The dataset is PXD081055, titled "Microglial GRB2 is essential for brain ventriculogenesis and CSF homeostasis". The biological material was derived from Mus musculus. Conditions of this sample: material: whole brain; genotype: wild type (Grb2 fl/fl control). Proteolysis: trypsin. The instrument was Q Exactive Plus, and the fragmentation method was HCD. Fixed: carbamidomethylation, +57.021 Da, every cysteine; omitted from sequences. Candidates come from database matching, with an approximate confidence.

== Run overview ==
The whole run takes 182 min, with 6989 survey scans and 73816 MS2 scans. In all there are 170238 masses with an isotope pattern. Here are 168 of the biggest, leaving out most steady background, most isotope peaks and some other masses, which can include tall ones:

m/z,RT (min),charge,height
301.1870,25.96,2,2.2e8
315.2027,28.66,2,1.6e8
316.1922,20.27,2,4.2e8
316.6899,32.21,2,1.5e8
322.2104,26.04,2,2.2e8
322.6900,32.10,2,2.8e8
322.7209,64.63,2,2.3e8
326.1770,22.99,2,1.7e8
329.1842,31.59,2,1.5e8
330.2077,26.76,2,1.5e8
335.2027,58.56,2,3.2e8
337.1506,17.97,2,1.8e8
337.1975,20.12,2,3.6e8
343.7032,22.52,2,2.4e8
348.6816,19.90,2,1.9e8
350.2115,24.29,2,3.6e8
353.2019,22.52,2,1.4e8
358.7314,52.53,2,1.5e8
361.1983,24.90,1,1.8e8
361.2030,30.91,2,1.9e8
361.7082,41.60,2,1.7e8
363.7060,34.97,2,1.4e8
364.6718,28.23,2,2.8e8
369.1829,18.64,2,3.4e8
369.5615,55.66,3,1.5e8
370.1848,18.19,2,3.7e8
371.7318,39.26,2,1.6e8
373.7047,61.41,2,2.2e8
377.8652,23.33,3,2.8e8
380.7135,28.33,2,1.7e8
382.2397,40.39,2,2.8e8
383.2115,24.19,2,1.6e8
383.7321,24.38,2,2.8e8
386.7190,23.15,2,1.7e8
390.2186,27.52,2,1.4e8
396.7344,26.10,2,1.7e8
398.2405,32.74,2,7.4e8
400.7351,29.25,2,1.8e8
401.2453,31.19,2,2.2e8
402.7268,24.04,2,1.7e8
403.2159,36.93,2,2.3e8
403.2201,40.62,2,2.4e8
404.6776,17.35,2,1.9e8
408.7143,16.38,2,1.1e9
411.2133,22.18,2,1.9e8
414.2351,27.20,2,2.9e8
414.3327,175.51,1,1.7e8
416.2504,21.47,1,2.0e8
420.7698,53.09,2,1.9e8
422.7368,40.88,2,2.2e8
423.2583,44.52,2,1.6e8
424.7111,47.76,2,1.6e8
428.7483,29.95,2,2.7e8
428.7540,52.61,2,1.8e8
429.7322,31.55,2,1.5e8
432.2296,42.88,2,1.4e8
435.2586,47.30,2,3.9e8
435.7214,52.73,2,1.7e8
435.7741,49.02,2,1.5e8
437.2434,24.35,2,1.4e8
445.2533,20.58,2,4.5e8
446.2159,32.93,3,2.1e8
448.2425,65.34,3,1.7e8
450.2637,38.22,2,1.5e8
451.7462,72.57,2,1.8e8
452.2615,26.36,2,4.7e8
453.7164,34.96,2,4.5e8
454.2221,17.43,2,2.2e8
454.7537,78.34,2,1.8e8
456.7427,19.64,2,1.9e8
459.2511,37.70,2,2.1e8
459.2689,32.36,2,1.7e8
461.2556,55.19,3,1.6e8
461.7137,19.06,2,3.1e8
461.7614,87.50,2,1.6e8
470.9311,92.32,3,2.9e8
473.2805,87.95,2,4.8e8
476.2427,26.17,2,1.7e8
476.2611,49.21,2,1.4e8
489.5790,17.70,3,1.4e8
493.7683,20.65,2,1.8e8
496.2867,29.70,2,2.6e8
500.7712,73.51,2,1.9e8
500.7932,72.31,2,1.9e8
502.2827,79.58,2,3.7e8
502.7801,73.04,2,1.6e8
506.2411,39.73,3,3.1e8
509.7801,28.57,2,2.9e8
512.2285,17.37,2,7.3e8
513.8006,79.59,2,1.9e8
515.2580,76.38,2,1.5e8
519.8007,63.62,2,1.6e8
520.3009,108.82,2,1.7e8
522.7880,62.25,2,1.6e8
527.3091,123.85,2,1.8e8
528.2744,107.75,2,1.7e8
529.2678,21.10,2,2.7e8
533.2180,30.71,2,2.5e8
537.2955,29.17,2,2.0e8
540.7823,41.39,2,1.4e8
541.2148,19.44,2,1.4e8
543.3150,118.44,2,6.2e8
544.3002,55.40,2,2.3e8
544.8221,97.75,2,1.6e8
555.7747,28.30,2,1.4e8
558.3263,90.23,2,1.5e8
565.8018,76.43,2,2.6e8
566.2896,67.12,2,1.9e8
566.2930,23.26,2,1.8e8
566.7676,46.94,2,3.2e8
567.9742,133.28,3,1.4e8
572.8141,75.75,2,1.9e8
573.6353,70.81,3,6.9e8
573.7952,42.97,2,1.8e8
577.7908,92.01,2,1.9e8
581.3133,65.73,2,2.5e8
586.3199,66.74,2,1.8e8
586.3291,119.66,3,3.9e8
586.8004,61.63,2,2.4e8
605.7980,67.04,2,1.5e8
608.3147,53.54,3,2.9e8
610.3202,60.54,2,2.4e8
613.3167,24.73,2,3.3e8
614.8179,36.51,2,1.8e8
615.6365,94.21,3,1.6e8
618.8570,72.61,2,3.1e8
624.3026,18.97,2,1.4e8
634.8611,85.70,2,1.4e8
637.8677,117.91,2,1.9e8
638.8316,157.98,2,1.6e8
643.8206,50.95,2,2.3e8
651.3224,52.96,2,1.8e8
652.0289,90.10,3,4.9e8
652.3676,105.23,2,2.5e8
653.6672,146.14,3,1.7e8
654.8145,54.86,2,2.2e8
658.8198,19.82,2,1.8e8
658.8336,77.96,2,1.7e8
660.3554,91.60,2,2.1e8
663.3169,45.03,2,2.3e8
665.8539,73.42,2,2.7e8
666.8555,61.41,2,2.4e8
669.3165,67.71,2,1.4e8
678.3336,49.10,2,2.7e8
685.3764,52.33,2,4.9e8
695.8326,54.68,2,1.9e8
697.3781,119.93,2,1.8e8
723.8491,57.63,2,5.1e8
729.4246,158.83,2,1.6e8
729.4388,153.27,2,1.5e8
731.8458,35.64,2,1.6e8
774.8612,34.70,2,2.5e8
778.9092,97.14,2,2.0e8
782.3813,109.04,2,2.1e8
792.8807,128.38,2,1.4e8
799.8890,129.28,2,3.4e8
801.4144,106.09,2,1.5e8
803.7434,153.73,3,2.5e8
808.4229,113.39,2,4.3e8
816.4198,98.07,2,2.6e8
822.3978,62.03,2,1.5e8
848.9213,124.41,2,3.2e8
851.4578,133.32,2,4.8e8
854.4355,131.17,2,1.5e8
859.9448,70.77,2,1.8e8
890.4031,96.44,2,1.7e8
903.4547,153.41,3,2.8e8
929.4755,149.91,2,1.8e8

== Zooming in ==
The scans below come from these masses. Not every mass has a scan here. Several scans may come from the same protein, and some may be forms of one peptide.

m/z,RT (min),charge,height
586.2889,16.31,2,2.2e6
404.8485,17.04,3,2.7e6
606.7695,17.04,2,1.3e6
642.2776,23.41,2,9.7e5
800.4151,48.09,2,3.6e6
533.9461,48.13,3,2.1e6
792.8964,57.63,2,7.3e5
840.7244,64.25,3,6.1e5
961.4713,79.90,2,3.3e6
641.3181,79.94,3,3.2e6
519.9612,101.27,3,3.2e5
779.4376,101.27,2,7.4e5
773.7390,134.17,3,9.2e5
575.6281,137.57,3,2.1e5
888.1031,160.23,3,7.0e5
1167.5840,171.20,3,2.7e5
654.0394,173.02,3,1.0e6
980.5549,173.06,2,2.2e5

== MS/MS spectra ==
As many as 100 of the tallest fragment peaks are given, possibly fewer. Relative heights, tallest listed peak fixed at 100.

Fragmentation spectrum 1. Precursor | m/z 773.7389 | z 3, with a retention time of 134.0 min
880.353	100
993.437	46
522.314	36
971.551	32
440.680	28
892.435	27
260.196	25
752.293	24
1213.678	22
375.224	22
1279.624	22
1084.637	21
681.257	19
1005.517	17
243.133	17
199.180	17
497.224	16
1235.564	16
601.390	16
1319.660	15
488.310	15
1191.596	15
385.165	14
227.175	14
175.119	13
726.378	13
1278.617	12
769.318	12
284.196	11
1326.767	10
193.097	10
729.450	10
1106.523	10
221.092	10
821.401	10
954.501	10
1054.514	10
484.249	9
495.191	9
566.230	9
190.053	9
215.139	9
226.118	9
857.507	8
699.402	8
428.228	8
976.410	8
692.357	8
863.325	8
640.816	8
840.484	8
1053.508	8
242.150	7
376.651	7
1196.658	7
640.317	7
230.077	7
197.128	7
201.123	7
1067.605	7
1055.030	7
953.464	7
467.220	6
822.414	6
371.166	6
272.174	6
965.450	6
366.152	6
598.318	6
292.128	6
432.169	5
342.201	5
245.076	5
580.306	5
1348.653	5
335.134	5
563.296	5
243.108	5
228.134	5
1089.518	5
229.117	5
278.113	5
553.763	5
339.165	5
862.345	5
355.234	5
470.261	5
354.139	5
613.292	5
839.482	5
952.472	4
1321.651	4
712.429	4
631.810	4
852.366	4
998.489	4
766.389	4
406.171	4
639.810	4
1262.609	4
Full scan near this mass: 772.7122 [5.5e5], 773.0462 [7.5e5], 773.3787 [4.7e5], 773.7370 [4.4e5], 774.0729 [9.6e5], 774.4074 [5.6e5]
Peak identities:
- int LD-CO, 201.123
- int LE-CO, 215.139
- int LN, 228.134
- int LD, 229.117
- int QI, 242.150
- int NQ, 243.108
- int LE, 243.133
- y2+, 260.196
- int LLD, 342.201
- b4+, 366.152
- int NQQ, 371.166
- y3+, 375.224
- b8++, 376.651
- b9-NH3++, 432.169
- b9++, 440.680
- int LELN, 470.261
- int LNQQ, 484.249
- y4+, 488.310
- b5+, 495.191
- b10++, 497.224
- b11++, 553.763
- b6+, 566.230
- y5+, 601.390
- b7+, 681.257
- y6-NH3+, 712.429
- y6+, 729.450
- b8+, 752.293
- y7-NH3+, 840.484
- y7+, 857.507
- b9-H2O+, 862.345
- b9-NH3+, 863.325
- b9+, 880.353
- y8+, 971.551
- b10-NH3+, 976.410
- b10+, 993.437
- y9-NH3+, 1067.605
- y9+, 1084.637
- b11+, 1106.523
- y10-NH3+, 1196.658
- y10+, 1213.678
- b12+, 1235.564
- y11+, 1326.767
- b13+, 1348.653
Top hit: NGGHEADAQILELNQQLLDLK
How sure: 0.99
Could also be: none
From: Microtubule-associated protein RP/EB family member 3 (Mapre3, Q6PER3)
Likely also present: ILGAWLAEETSSLR (2+, m/z 773.42): y1+ 175.119, b2+ 227.175, b3+ 284.196, b4+ 355.234, y6+ 692.357, y7+ 821.401, y8+ 892.435, y9+ 1005.517, y10+ 1191.596, y12+ 1319.660

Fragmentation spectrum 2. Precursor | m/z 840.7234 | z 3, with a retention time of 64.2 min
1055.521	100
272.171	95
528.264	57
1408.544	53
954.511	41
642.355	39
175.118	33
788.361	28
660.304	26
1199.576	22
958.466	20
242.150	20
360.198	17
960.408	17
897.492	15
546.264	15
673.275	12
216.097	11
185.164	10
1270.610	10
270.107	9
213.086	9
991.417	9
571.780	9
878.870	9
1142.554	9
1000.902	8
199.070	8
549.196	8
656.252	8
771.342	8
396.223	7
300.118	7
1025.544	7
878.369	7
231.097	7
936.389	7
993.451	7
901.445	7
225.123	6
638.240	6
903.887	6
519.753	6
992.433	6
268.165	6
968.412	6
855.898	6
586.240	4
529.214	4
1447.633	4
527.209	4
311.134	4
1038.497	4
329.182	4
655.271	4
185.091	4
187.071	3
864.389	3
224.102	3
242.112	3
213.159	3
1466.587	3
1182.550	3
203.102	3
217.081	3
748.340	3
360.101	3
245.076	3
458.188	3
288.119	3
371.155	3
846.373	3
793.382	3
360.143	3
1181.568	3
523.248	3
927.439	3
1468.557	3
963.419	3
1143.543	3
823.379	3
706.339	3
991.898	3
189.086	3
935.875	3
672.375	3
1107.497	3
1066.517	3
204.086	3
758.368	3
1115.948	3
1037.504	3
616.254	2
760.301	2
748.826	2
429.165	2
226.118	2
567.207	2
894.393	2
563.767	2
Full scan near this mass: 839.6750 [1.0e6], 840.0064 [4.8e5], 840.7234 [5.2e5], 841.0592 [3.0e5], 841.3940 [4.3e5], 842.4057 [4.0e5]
Peak identities:
- y1+, 175.118
- int SP, 185.091
- int GE, 187.071
- int ST, 189.086
- int SE-H2O, 199.070
- int TE-CO, 203.102
- int TE-H2O, 213.086
- int QS, 216.097
- int SE, 217.081
- int PSG-H2O, 224.102
- b2-NH3+, 225.123
- int TE, 231.097
- int PSG, 242.112
- b2+, 242.150
- int PGL, 268.165
- int SEA-H2O, 270.107
- int SEA, 288.119
- b3+, 329.182
- y3+, 360.198
- int PGLQ, 396.223
- int PSGSE, 458.188
- y10-NH3++, 519.753
- y10++, 528.264
- y5+, 546.264
- y11++, 571.780
- y6+, 660.304
- b6+, 706.339
- y7-NH3+, 771.342
- y7+, 788.361
- y8+, 901.445
- y9+, 958.466
- y10-H2O+, 1037.504
- y10-NH3+, 1038.497
- y10+, 1055.521
- y11+, 1142.554
- y12-H2O+, 1181.568
- y12-NH3+, 1182.550
- y12+, 1199.576
- y13+, 1270.610
- b15-H2O+, 1447.633
Top hit: LQSTEFSPSGSEAGSPGLQNGEGQR
How sure: 0.99
Could also be: none
From: Dematin (Dmtn, Q9WV69)

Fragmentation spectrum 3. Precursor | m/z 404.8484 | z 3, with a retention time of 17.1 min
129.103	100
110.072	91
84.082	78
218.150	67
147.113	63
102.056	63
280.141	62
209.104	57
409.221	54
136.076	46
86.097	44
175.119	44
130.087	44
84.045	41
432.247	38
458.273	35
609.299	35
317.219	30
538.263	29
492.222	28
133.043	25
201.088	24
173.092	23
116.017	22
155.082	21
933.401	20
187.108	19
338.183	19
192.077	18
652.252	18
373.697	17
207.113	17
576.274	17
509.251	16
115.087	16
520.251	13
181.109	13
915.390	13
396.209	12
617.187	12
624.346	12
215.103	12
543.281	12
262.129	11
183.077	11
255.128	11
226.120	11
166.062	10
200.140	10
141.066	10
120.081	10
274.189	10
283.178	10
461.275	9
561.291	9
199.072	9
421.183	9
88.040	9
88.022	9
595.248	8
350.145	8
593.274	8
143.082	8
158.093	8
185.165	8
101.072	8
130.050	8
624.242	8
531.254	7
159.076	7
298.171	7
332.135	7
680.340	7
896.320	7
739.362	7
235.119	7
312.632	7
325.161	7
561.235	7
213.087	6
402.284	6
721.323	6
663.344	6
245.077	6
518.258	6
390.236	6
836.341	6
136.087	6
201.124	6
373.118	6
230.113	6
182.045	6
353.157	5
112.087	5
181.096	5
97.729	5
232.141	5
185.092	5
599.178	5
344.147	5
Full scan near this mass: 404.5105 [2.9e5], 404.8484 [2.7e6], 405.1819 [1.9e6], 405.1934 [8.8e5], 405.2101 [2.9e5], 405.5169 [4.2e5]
Peak identities:
- imm E-H2O, 84.045
- imm K-NH3, 84.082
- imm D, 88.040
- imm E, 102.056
- imm H, 110.072
- a2+, 115.087
- y1-H2O+, 129.103
- y1-NH3+, 130.087
- imm C(cam), 133.043
- b2+, 143.082
- y1+, 147.113
- y2-H2O+, 200.140
- y2-NH3+, 201.124
- y2+, 218.150
- b3-H2O+, 262.129
- b3+, 280.141
- y3+, 317.219
- int EDV, 344.147
- int HPD, 350.145
- int PDC, 373.118
- int AHPD, 421.183
- y4+, 432.247
- b5+, 492.222
- y5-H2O+, 543.281
- y5+, 561.291
- int PDCED, 617.187
- b6+, 652.252
- y6+, 721.323
- y7+, 836.341
- b8+, 896.320
- y8-H2O+, 915.390
- y8+, 933.401
Top hit: AAHPDCEDVAK
How sure: 0.99
Could also be: none
From: Armadillo repeat-containing protein 6 (Armc6, Q8BNU0)

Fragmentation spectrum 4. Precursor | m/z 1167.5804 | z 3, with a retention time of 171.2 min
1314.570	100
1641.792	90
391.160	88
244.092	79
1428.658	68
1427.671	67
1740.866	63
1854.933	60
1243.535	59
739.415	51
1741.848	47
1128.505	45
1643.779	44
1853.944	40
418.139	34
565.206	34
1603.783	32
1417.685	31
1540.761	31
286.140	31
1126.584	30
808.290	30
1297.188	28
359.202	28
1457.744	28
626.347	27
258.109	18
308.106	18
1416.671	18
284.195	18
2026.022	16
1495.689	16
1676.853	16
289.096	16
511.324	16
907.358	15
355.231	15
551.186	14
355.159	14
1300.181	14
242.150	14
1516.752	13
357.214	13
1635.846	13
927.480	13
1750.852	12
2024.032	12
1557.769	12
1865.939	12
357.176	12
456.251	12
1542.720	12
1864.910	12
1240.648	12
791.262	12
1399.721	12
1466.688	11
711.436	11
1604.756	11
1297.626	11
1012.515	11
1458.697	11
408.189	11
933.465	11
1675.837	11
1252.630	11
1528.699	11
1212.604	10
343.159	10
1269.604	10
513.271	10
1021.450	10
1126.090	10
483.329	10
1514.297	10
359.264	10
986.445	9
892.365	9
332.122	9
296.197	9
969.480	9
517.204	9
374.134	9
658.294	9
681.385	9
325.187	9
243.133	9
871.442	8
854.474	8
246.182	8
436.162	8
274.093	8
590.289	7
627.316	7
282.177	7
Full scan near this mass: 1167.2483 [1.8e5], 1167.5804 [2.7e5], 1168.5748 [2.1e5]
Peak identities:
- b2+, 244.092
- y2+, 246.182
- int QE, 258.109
- int LGI, 284.195
- int DLG, 286.140
- int CQ, 289.096
- int FC, 308.106
- int DLGG, 343.159
- int QEV, 357.176
- y3+, 359.264
- b3-NH3+, 374.134
- b3+, 391.160
- int CQE, 418.139
- int FCQ, 436.162
- int CQEV, 517.204
- b4+, 551.186
- int EFCQ, 565.206
- y6+, 739.415
- b6-NH3+, 791.262
- b6+, 808.290
- b7+, 907.358
- y16++, 927.480
- y18++, 1012.515
- y21++, 1126.090
- y21++ M+1, 1126.584
- y9+, 1128.505
- y10+, 1243.535
- y11+, 1314.570
- y12+, 1427.671
- y13+, 1540.761
- y14+, 1641.792
- y15+, 1740.866
- b16-NH3+, 1741.848
- y16+, 1853.944
- y16+ M+1, 1854.933
- y18+, 2024.032
Top hit: NEFCQEVIDLGGLGILVTLLADCNDHQDLVK via the M+2 peak
How sure: 0.99
Could also be: none
From: Armadillo repeat-containing protein 6 (Armc6, Q8BNU0)

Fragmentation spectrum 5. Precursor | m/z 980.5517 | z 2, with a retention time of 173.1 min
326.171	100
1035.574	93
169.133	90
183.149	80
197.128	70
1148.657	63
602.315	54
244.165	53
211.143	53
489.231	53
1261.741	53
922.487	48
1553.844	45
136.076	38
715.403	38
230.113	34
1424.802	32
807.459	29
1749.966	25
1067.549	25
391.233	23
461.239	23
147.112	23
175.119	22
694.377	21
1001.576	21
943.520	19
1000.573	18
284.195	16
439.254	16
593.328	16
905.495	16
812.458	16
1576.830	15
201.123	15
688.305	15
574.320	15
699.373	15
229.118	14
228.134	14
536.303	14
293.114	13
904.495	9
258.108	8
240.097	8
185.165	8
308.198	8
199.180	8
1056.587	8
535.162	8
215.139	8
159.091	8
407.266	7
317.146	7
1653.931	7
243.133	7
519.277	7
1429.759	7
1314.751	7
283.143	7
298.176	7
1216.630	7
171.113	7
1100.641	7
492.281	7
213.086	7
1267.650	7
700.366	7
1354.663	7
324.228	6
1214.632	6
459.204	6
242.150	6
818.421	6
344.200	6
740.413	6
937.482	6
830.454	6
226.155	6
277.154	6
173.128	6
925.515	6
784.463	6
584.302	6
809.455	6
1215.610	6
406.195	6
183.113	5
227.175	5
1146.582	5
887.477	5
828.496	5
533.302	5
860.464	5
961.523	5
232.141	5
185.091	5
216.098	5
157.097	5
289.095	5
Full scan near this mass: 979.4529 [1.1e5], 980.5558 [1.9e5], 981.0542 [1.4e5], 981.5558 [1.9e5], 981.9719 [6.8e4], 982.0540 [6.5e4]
Peak identities:
- imm Y, 136.076
- y1+, 147.112
- int PV-CO, 169.133
- a2+, 183.149
- int PV, 197.128
- int LI-CO, 199.180
- int VE-CO, 201.123
- b2+, 211.143
- int IT, 215.139
- y2-H2O+, 226.155
- int LI, 227.175
- int VE, 229.118
- y2+, 244.165
- int YL, 277.154
- int EY, 293.114
- b3+, 308.198
- int PVE, 326.171
- y3+, 391.233
- int EYL, 406.195
- b4+, 407.266
- int LPVE, 439.254
- int PVEY, 489.231
- y4+, 492.281
- int EYLI, 519.277
- b5+, 536.303
- y5+, 593.328
- int PVEYL, 602.315
- y6+, 694.377
- b6+, 699.373
- int PVEYLI, 715.403
- a7+, 784.463
- y7+, 807.459
- b7+, 812.458
- y8+, 922.487
- y9+, 1035.574
- y10+, 1148.657
- y11+, 1261.741
- y12+, 1424.802
- y13+, 1553.844
- y15+, 1749.966
Top hit: PLPVEYLIIDITTTFPK
How sure: 0.99
Could also be: none
From: Nuclear protein localization protein 4 homolog (Nploc4, P60670)

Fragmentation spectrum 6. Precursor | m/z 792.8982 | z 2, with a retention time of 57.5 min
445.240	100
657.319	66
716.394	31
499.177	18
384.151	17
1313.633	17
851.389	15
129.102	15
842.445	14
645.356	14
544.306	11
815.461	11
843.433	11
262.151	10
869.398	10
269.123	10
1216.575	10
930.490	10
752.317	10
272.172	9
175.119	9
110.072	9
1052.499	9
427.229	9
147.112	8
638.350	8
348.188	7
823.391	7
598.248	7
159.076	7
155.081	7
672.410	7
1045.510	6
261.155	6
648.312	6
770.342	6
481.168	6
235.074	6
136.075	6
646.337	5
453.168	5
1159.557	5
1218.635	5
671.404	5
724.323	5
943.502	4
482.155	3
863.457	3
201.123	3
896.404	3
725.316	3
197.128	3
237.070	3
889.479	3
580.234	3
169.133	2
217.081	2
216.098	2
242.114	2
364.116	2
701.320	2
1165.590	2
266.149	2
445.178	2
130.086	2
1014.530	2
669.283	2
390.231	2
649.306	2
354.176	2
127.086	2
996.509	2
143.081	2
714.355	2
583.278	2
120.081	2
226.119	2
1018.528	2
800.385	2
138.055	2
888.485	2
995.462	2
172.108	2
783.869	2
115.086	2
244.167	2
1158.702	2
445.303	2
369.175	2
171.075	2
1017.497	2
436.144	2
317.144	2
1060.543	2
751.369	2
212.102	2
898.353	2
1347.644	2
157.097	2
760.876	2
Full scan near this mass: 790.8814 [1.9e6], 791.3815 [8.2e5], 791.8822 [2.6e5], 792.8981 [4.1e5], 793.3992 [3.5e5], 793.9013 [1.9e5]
Peak identities:
- int PG-CO, 127.086
- y1-H2O+, 129.102
- y1-NH3+, 130.086
- y1+, 147.112
- int PG, 155.081
- b2+, 159.076
- int VP-CO, 169.133
- int VP, 197.128
- int TV, 201.123
- int PSG, 242.114
- a3+, 244.167
- y3+, 261.155
- int PGN, 269.123
- y4+, 348.188
- int PGND, 384.151
- y5-H2O+, 427.229
- y5+, 445.240
- int PGNDD, 499.177
- y6+, 544.306
- int PGNDDV, 598.248
- y7+, 645.356
- y14-H2O++, 648.312
- y14++, 657.319
- y8+, 716.394
- b8-H2O+, 752.317
- y9+, 815.461
- b9-H2O+, 851.389
- b9+, 869.398
- y10+, 930.490
- y11+, 1045.510
- y12+, 1159.557
- y13+, 1216.575
- y14+, 1313.633
Top hit: TGLPGNDDVATVPSGGK
How sure: 0.99
Could also be: none
From: Teneurin-2 (Tenm2, Q9WTS5)

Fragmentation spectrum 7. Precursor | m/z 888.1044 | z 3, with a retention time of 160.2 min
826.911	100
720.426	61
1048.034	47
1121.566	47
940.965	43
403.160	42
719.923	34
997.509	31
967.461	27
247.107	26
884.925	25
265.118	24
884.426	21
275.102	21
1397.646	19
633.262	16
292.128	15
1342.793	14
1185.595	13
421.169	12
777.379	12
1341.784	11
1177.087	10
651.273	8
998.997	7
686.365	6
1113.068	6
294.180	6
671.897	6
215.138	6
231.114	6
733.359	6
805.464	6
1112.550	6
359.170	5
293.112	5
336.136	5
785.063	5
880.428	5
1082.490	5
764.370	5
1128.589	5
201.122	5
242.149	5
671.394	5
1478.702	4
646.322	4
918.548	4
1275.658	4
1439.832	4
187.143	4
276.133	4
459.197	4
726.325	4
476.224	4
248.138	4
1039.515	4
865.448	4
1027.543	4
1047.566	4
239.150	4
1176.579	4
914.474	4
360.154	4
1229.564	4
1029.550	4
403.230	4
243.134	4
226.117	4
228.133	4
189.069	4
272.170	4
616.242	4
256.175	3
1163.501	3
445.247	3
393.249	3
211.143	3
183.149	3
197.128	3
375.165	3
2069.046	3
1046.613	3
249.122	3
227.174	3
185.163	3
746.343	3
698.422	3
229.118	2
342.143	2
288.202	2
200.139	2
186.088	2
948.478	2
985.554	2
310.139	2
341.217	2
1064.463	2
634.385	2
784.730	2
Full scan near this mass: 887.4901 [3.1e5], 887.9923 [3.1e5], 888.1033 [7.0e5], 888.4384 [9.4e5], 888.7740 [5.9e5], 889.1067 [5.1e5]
Peak identities:
- int TI-CO, 187.143
- int TI-H2O, 197.128
- int LD-CO, 201.122
- int TI, 215.138
- int IL, 227.174
- int LD, 229.118
- int FT-H2O, 231.114
- int QF-CO, 248.138
- int FT, 249.122
- int VR, 256.175
- a2+, 265.118
- b2-H2O+, 275.102
- int QF, 276.133
- int YQ, 292.128
- b2+, 293.112
- b3-H2O+, 403.160
- b3+, 421.169
- y3-NH3+, 459.197
- y3+, 476.224
- y5+, 646.322
- b5-H2O+, 651.273
- y6+, 733.359
- y13++, 777.379
- y14++, 826.911
- y7+, 880.428
- y15++, 884.426
- y15++ M+1, 884.925
- y16++, 940.965
- y8+, 967.461
- y17++, 997.509
- y18-NH3++, 1039.515
- y18++, 1048.034
- y9+, 1082.490
- y19-H2O++, 1112.550
- y19++, 1121.566
- y20-H2O++, 1176.579
- y20-NH3++, 1177.087
- y20++, 1185.595
- y10+, 1229.564
- y12+, 1397.646
Top hit: EYQFTILDVRPAFDSFSAVWDR
How sure: 0.99
Could also be: none
From: Holocytochrome c-type synthase (Hccs, P53702)

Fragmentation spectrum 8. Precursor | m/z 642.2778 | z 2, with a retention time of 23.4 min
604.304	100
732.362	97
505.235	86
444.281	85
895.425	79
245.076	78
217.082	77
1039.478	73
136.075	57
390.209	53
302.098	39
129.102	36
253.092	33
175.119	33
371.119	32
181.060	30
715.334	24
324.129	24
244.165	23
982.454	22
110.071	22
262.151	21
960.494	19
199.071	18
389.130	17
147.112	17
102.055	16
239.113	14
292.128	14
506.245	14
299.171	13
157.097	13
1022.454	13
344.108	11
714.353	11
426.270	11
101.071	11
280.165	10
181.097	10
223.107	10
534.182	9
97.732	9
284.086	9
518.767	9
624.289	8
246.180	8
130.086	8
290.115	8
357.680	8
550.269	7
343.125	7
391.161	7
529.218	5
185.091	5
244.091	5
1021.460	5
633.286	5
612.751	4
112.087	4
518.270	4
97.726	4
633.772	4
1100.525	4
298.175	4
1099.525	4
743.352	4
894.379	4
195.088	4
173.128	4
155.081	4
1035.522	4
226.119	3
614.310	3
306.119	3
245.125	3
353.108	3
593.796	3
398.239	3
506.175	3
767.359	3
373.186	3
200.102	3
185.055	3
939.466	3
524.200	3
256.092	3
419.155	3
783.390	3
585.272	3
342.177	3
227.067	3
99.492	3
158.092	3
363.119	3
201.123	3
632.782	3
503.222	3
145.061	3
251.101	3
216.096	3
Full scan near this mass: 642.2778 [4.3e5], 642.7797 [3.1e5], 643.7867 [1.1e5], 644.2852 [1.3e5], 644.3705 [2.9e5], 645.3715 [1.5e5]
Peak identities:
- imm Q, 101.071
- imm E, 102.055
- imm R-NH3, 112.087
- imm Y, 136.075
- int GS, 145.061
- y1-NH3+, 158.092
- y1+, 175.119
- int QS, 216.096
- a2+, 217.082
- int SY-CO, 223.107
- b2-H2O+, 227.067
- int DQ, 244.091
- b2+, 245.076
- y2-NH3+, 245.125
- int SY, 251.101
- y2+, 262.151
- b3-H2O+, 284.086
- int YQ, 292.128
- b3+, 302.098
- y6-H2O++, 357.680
- b4-H2O+, 371.119
- y3-NH3+, 373.186
- b4+, 389.130
- y3+, 390.209
- y4+, 505.235
- b5-H2O+, 534.182
- y5+, 604.304
- y6-H2O+, 714.353
- y6-NH3+, 715.334
- y6+, 732.362
- y7+, 895.425
- y8+, 982.454
- y9-H2O+, 1021.460
- y9-NH3+, 1022.454
- y9+, 1039.478
Top hit: DEGSYQVDQSR
How sure: 0.99
Could also be: none
From: Neurexin-2 (Nrxn2, E9Q7X7)

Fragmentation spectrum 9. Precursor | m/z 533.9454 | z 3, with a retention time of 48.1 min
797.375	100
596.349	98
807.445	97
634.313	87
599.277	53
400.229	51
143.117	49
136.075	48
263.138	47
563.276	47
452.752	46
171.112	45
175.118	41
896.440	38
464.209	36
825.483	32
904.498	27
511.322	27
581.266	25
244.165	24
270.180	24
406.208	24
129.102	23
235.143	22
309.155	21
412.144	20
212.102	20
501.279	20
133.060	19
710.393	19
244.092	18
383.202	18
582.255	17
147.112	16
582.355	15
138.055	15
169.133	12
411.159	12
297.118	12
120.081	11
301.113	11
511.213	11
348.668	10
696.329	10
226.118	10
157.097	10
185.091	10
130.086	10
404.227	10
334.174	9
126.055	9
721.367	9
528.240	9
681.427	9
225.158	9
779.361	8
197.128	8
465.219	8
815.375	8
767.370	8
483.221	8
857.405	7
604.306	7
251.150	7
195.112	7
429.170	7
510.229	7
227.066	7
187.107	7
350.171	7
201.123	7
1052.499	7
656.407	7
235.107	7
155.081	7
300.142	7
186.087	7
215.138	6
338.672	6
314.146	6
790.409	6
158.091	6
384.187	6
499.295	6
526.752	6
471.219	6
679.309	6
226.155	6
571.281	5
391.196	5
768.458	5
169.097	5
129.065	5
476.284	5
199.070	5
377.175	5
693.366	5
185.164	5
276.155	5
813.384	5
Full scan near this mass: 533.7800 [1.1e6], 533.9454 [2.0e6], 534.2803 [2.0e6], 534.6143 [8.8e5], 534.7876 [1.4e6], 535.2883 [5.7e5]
Peak identities:
- a2+, 158.091
- y1+, 175.118
- b2+, 186.087
- b3-NH3+, 297.118
- int GQD, 301.113
- int PPN, 309.155
- b3+, 314.146
- y3-NH3+, 383.202
- y3+, 400.229
- y7++, 404.227
- int PPPN, 406.208
- b4-H2O+, 411.159
- b4-NH3+, 412.144
- b4+, 429.170
- y8++, 452.752
- y4+, 499.295
- y9++, 501.279
- b5-H2O+, 510.229
- b5-NH3+, 511.213
- b5+, 528.240
- a6+, 571.281
- b6-H2O+, 581.266
- b6-NH3+, 582.255
- y5+, 596.349
- b6+, 599.277
- b7-NH3+, 679.309
- y6-NH3+, 693.366
- b7+, 696.329
- y6+, 710.393
- y7+, 807.445
- y8+, 904.498
Top hit: QGQDVAPPPNPVPQR
How sure: 0.99
Could also be: none
From: a variant or close relative of Microtubule-associated protein RP/EB family member 3 (Mapre3, Q6PER3)

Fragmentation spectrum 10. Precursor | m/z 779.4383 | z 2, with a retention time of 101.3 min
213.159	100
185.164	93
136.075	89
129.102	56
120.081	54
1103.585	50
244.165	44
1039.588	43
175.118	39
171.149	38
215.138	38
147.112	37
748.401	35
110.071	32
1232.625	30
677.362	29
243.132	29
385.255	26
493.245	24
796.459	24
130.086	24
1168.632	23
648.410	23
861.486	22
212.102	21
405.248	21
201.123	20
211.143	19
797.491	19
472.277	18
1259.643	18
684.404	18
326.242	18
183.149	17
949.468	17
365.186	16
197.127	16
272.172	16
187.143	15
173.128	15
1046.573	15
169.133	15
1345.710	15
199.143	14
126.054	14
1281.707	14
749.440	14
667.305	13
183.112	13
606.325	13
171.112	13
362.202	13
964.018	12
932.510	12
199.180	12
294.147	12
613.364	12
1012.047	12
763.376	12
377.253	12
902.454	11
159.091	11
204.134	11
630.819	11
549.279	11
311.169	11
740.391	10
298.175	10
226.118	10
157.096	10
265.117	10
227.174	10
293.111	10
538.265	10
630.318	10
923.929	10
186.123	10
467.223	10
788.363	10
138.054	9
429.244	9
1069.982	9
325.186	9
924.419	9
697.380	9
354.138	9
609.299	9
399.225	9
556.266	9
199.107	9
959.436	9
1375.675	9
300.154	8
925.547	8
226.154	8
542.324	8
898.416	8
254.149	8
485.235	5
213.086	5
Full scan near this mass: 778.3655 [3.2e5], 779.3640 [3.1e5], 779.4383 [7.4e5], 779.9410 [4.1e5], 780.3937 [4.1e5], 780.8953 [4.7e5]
Peak identities:
- y1-H2O+, 129.102
- y1-NH3+, 130.086
- y1+, 147.112
- a2+, 185.164
- b2+, 213.159
- y2+, 294.147
- int IEG, 300.154
- b3+, 326.242
- y3+, 365.186
- y4-CH4SO+, 429.244
- y4+, 493.245
- y5-CH4SO+, 542.324
- y5+, 606.325
- y6-CH4SO+, 613.364
- y6+, 677.362
- y7-CH4SO+, 684.404
- b8+, 697.380
- y7+, 748.401
- y8-CH4SO+, 797.491
- y8+, 861.486
- y10-CH4SO+, 925.547
- y12-CH4SO+, 1039.588
- y11+, 1046.573
- y12+, 1103.585
- y13-CH4SO+, 1168.632
- y13+, 1232.625
- y14-CH4SO+, 1281.707
- y14+, 1345.710
Top hit: VIIEGGGALAALQAM[+15.9949]K
How sure: 0.99
Could also be: none
From: Armadillo repeat-containing protein 6 (Armc6, Q8BNU0)

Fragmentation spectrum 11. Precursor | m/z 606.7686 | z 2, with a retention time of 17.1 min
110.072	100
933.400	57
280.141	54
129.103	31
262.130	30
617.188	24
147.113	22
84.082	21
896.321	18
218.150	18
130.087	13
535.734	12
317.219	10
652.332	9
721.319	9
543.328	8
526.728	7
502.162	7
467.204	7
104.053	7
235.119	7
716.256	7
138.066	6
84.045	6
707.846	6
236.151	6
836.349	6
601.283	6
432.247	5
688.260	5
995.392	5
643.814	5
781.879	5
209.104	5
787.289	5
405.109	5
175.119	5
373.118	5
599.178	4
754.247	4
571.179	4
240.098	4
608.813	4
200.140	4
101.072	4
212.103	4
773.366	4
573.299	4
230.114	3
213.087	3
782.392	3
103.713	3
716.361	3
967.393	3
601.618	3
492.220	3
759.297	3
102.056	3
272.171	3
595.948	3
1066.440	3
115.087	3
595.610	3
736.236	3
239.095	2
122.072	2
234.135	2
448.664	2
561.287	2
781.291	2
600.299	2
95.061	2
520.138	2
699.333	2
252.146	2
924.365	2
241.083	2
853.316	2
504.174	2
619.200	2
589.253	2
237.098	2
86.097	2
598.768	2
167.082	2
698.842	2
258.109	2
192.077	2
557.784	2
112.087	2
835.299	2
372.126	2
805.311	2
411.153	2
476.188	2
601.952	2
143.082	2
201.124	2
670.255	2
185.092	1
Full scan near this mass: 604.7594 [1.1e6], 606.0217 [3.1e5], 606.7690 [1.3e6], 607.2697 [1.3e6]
Same neutral mass as scan 3, at another charge and at about the same time. Shared peaks include that scan's y1+, y2+, y3+, y4+, y5+, y6+, y7+ and y8+.
Peak identities:
- imm E-H2O, 84.045
- imm K-NH3, 84.082
- imm E, 102.056
- imm H, 110.072
- a2+, 115.087
- y1-H2O+, 129.103
- y1-NH3+, 130.087
- b2+, 143.082
- y1+, 147.113
- int PD-CO, 185.092
- y2-H2O+, 200.140
- y2-NH3+, 201.124
- int AH, 209.104
- int PD, 213.087
- y2+, 218.150
- int HP, 235.119
- a3+, 252.146
- b3-H2O+, 262.130
- b3+, 280.141
- y3+, 317.219
- int PDC, 373.118
- int DCE, 405.109
- y4+, 432.247
- b8++, 448.664
- y8++, 467.204
- b5+, 492.220
- int PDCE, 502.162
- int CEDV, 504.174
- int DCED, 520.138
- y9-H2O++, 526.728
- y9++, 535.734
- y5+, 561.287
- int PDCED, 617.188
- int PDCEDV, 716.256
- y6+, 721.319
- b7+, 781.291
- y7+, 836.349
- b8+, 896.321
- y8+, 933.400
- a9+, 967.393
- b9+, 995.392
Top hit: AAHPDCEDVAK
How sure: 0.99
Could also be: none
From: Armadillo repeat-containing protein 6 (Armc6, Q8BNU0)

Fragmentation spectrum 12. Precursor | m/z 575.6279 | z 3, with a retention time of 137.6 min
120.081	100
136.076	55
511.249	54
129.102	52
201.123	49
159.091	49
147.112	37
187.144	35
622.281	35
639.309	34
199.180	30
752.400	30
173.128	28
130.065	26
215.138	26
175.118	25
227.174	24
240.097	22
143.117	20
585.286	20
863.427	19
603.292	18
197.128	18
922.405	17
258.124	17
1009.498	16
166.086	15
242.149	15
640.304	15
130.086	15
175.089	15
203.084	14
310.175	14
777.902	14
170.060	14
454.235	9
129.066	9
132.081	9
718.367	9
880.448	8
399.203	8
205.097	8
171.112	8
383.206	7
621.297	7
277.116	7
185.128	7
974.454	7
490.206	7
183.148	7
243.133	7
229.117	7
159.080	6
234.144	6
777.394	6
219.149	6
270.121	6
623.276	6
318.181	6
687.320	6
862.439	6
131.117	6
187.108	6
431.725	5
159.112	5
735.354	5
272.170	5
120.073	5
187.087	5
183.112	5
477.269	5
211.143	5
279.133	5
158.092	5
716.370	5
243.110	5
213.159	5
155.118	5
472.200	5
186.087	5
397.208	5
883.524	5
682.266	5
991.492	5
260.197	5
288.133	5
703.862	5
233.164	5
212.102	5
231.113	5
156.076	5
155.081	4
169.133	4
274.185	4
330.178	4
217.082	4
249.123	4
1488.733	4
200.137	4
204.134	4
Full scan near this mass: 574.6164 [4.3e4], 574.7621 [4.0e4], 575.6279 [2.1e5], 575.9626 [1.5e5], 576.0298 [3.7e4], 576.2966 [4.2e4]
Peak identities:
- y1-H2O+, 129.102
- y1-NH3+, 130.086
- imm Y, 136.076
- y1+, 147.112
- imm W, 159.091
- a2+, 175.089
- b2+, 203.084
- int QGG, 243.110
- y2+, 310.175
- y3+, 397.208
- y8-H2O++, 431.725
- b4-H2O+, 472.200
- b4+, 490.206
- y5+, 511.249
- b5-H2O+, 585.286
- b5+, 603.292
- y6-H2O+, 621.297
- y6-NH3+, 622.281
- y6+, 639.309
- b6+, 716.370
- y7+, 752.400
- y8-H2O+, 862.439
- y8-NH3+, 863.427
- y8+, 880.448
- y9-H2O+, 991.492
- y9+, 1009.498
Top hit: MAWTLIEQLQGGSYK
How sure: 0.99
Could also be: none
From: Gamma-aminobutyric acid type B receptor subunit 1 (Gabbr1, Q9WV18)

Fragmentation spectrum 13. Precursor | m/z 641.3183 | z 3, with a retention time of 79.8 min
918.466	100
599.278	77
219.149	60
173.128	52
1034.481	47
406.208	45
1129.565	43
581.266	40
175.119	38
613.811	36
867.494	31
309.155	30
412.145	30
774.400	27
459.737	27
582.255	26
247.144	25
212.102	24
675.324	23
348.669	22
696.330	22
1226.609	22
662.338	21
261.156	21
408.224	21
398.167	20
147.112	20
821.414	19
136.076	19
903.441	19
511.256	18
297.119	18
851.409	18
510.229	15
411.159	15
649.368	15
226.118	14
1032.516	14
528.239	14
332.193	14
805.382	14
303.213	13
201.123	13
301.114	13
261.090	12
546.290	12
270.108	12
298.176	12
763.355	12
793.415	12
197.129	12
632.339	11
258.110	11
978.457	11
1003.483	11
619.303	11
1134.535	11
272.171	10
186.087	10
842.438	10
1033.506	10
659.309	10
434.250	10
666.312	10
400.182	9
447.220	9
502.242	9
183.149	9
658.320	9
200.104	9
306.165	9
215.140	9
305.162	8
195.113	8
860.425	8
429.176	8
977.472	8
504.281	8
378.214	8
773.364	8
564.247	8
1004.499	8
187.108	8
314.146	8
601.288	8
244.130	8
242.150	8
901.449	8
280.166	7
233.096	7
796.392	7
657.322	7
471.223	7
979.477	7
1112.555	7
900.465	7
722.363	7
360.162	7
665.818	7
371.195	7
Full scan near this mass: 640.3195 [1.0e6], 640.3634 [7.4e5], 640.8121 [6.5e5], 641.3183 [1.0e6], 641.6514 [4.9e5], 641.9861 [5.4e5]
Peak identities:
- y1+, 147.112
- b2+, 186.087
- int PP, 195.113
- int PN, 212.102
- int QI, 242.150
- y2-NH3+, 244.130
- y2+, 261.156
- int PGD, 270.108
- b3-NH3+, 297.119
- int GQD, 301.114
- int PPN, 309.155
- b3+, 314.146
- int PGDQ, 398.167
- int GQDV, 400.182
- int PPPN, 406.208
- y3+, 408.224
- b4-H2O+, 411.159
- b4-NH3+, 412.145
- b4+, 429.176
- y8++, 459.737
- y4-NH3+, 504.281
- b5-H2O+, 510.229
- b5+, 528.239
- b6-H2O+, 581.266
- b6-NH3+, 582.255
- b6+, 599.278
- y11++, 613.811
- y5-NH3+, 632.339
- y5+, 649.368
- int PGDQIF, 658.320
- y12++, 662.338
- b7+, 696.330
- y15-NH3++, 796.392
- y7+, 821.414
- y16-NH3++, 860.425
- y8-H2O+, 900.465
- y8-NH3+, 901.449
- y8+, 918.466
- y9+, 1032.516
- y10+, 1129.565
- y11+, 1226.609
Top hit: QGQDVAPPPNPGDQIFNK
How sure: 0.99
Could also be: none
From: Microtubule-associated protein RP/EB family member 3 (Mapre3, Q6PER3)

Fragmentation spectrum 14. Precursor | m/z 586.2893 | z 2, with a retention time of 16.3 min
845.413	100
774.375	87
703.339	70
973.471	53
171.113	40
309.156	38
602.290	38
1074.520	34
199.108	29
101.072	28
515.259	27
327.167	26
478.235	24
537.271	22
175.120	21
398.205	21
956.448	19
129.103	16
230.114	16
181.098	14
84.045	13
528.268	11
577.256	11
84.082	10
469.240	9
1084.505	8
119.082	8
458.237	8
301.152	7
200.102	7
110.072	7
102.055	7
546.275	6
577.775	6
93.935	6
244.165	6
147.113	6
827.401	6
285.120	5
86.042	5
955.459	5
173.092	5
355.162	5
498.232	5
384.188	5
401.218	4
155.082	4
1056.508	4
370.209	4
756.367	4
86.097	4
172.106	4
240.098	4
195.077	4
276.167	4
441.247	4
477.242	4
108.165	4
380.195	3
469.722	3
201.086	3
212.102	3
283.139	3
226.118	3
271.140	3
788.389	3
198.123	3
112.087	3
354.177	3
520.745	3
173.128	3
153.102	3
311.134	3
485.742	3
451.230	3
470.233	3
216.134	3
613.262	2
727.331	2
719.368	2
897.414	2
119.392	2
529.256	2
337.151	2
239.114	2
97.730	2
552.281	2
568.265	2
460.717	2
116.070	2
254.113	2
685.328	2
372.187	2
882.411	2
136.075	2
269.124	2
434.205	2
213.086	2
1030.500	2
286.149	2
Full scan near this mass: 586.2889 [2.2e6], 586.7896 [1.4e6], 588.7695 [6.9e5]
Peak identities:
- imm E-H2O, 84.045
- imm Q, 101.072
- imm E, 102.055
- imm R-NH3, 112.087
- int GP, 155.082
- a2+, 171.113
- int AT, 173.092
- y1+, 175.120
- b2-H2O+, 181.098
- b2+, 199.108
- int QA, 200.102
- int GGP, 212.102
- int TQ, 230.114
- int QAA, 271.140
- int TQA-H2O, 283.139
- y2-H2O+, 286.149
- int TQA, 301.152
- b3-H2O+, 309.156
- b3+, 327.167
- a4+, 370.209
- int TQAA, 372.187
- b4-H2O+, 380.195
- y3-NH3+, 384.188
- b4+, 398.205
- y3+, 401.218
- a5+, 441.247
- b5-H2O+, 451.230
- y4+, 458.237
- b5+, 469.240
- y10-H2O++, 478.235
- y5-NH3+, 498.232
- y5+, 515.259
- b6-H2O+, 552.281
- parent-NH3++, 577.775
- y6+, 602.290
- y7-H2O+, 685.328
- y7+, 703.339
- y8-H2O+, 756.367
- y8+, 774.375
- y9-H2O+, 827.401
- y9+, 845.413
- y10-H2O+, 955.459
- y10-NH3+, 956.448
- y10+, 973.471
- y11-H2O+, 1056.508
- y11+, 1074.520
Top hit: PTQAATSGGPER
How sure: 0.99
Could also be: none
From: Capping protein inhibiting regulator of actin like (Cracdl, E9Q3M9)

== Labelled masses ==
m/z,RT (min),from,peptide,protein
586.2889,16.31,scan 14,PTQAATSGGPER,Cracdl
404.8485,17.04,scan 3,AAHPDCEDVAK,Armc6
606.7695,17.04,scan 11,AAHPDCEDVAK,Armc6
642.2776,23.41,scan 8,DEGSYQVDQSR,Nrxn2
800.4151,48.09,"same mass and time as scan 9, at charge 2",QGQDVAPPPNPVPQR,a variant or close relative of Mapre3
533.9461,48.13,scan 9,QGQDVAPPPNPVPQR,a variant or close relative of Mapre3
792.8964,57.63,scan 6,TGLPGNDDVATVPSGGK,Tenm2
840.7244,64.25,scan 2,LQSTEFSPSGSEAGSPGLQNGEGQR,Dmtn
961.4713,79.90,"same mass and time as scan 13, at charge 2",QGQDVAPPPNPGDQIFNK,Mapre3
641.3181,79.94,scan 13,QGQDVAPPPNPGDQIFNK,Mapre3
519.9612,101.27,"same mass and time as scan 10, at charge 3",VIIEGGGALAALQAM[+15.9949]K,Armc6
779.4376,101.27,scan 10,VIIEGGGALAALQAM[+15.9949]K,Armc6
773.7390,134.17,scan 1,NGGHEADAQILELNQQLLDLK,Mapre3
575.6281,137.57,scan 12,MAWTLIEQLQGGSYK,Gabbr1
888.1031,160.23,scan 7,EYQFTILDVRPAFDSFSAVWDR,Hccs
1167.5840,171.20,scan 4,NEFCQEVIDLGGLGILVTLLADCNDHQDLVK via the M+2 peak,Armc6
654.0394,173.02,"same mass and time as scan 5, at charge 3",PLPVEYLIIDITTTFPK,Nploc4
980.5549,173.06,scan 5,PLPVEYLIIDITTTFPK,Nploc4

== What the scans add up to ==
- Scans 1, 9 and 13: 3 peptides of Microtubule-associated protein RP/EB family member 3 (Mapre3, Q6PER3) or of its close relatives.
- Scans 3, 4, 10 and 11: 3 peptides of Armadillo repeat-containing protein 6 (Armc6, Q8BNU0). These scans cover residues 282-312, 374-389 and 433-443 of its 468 residues.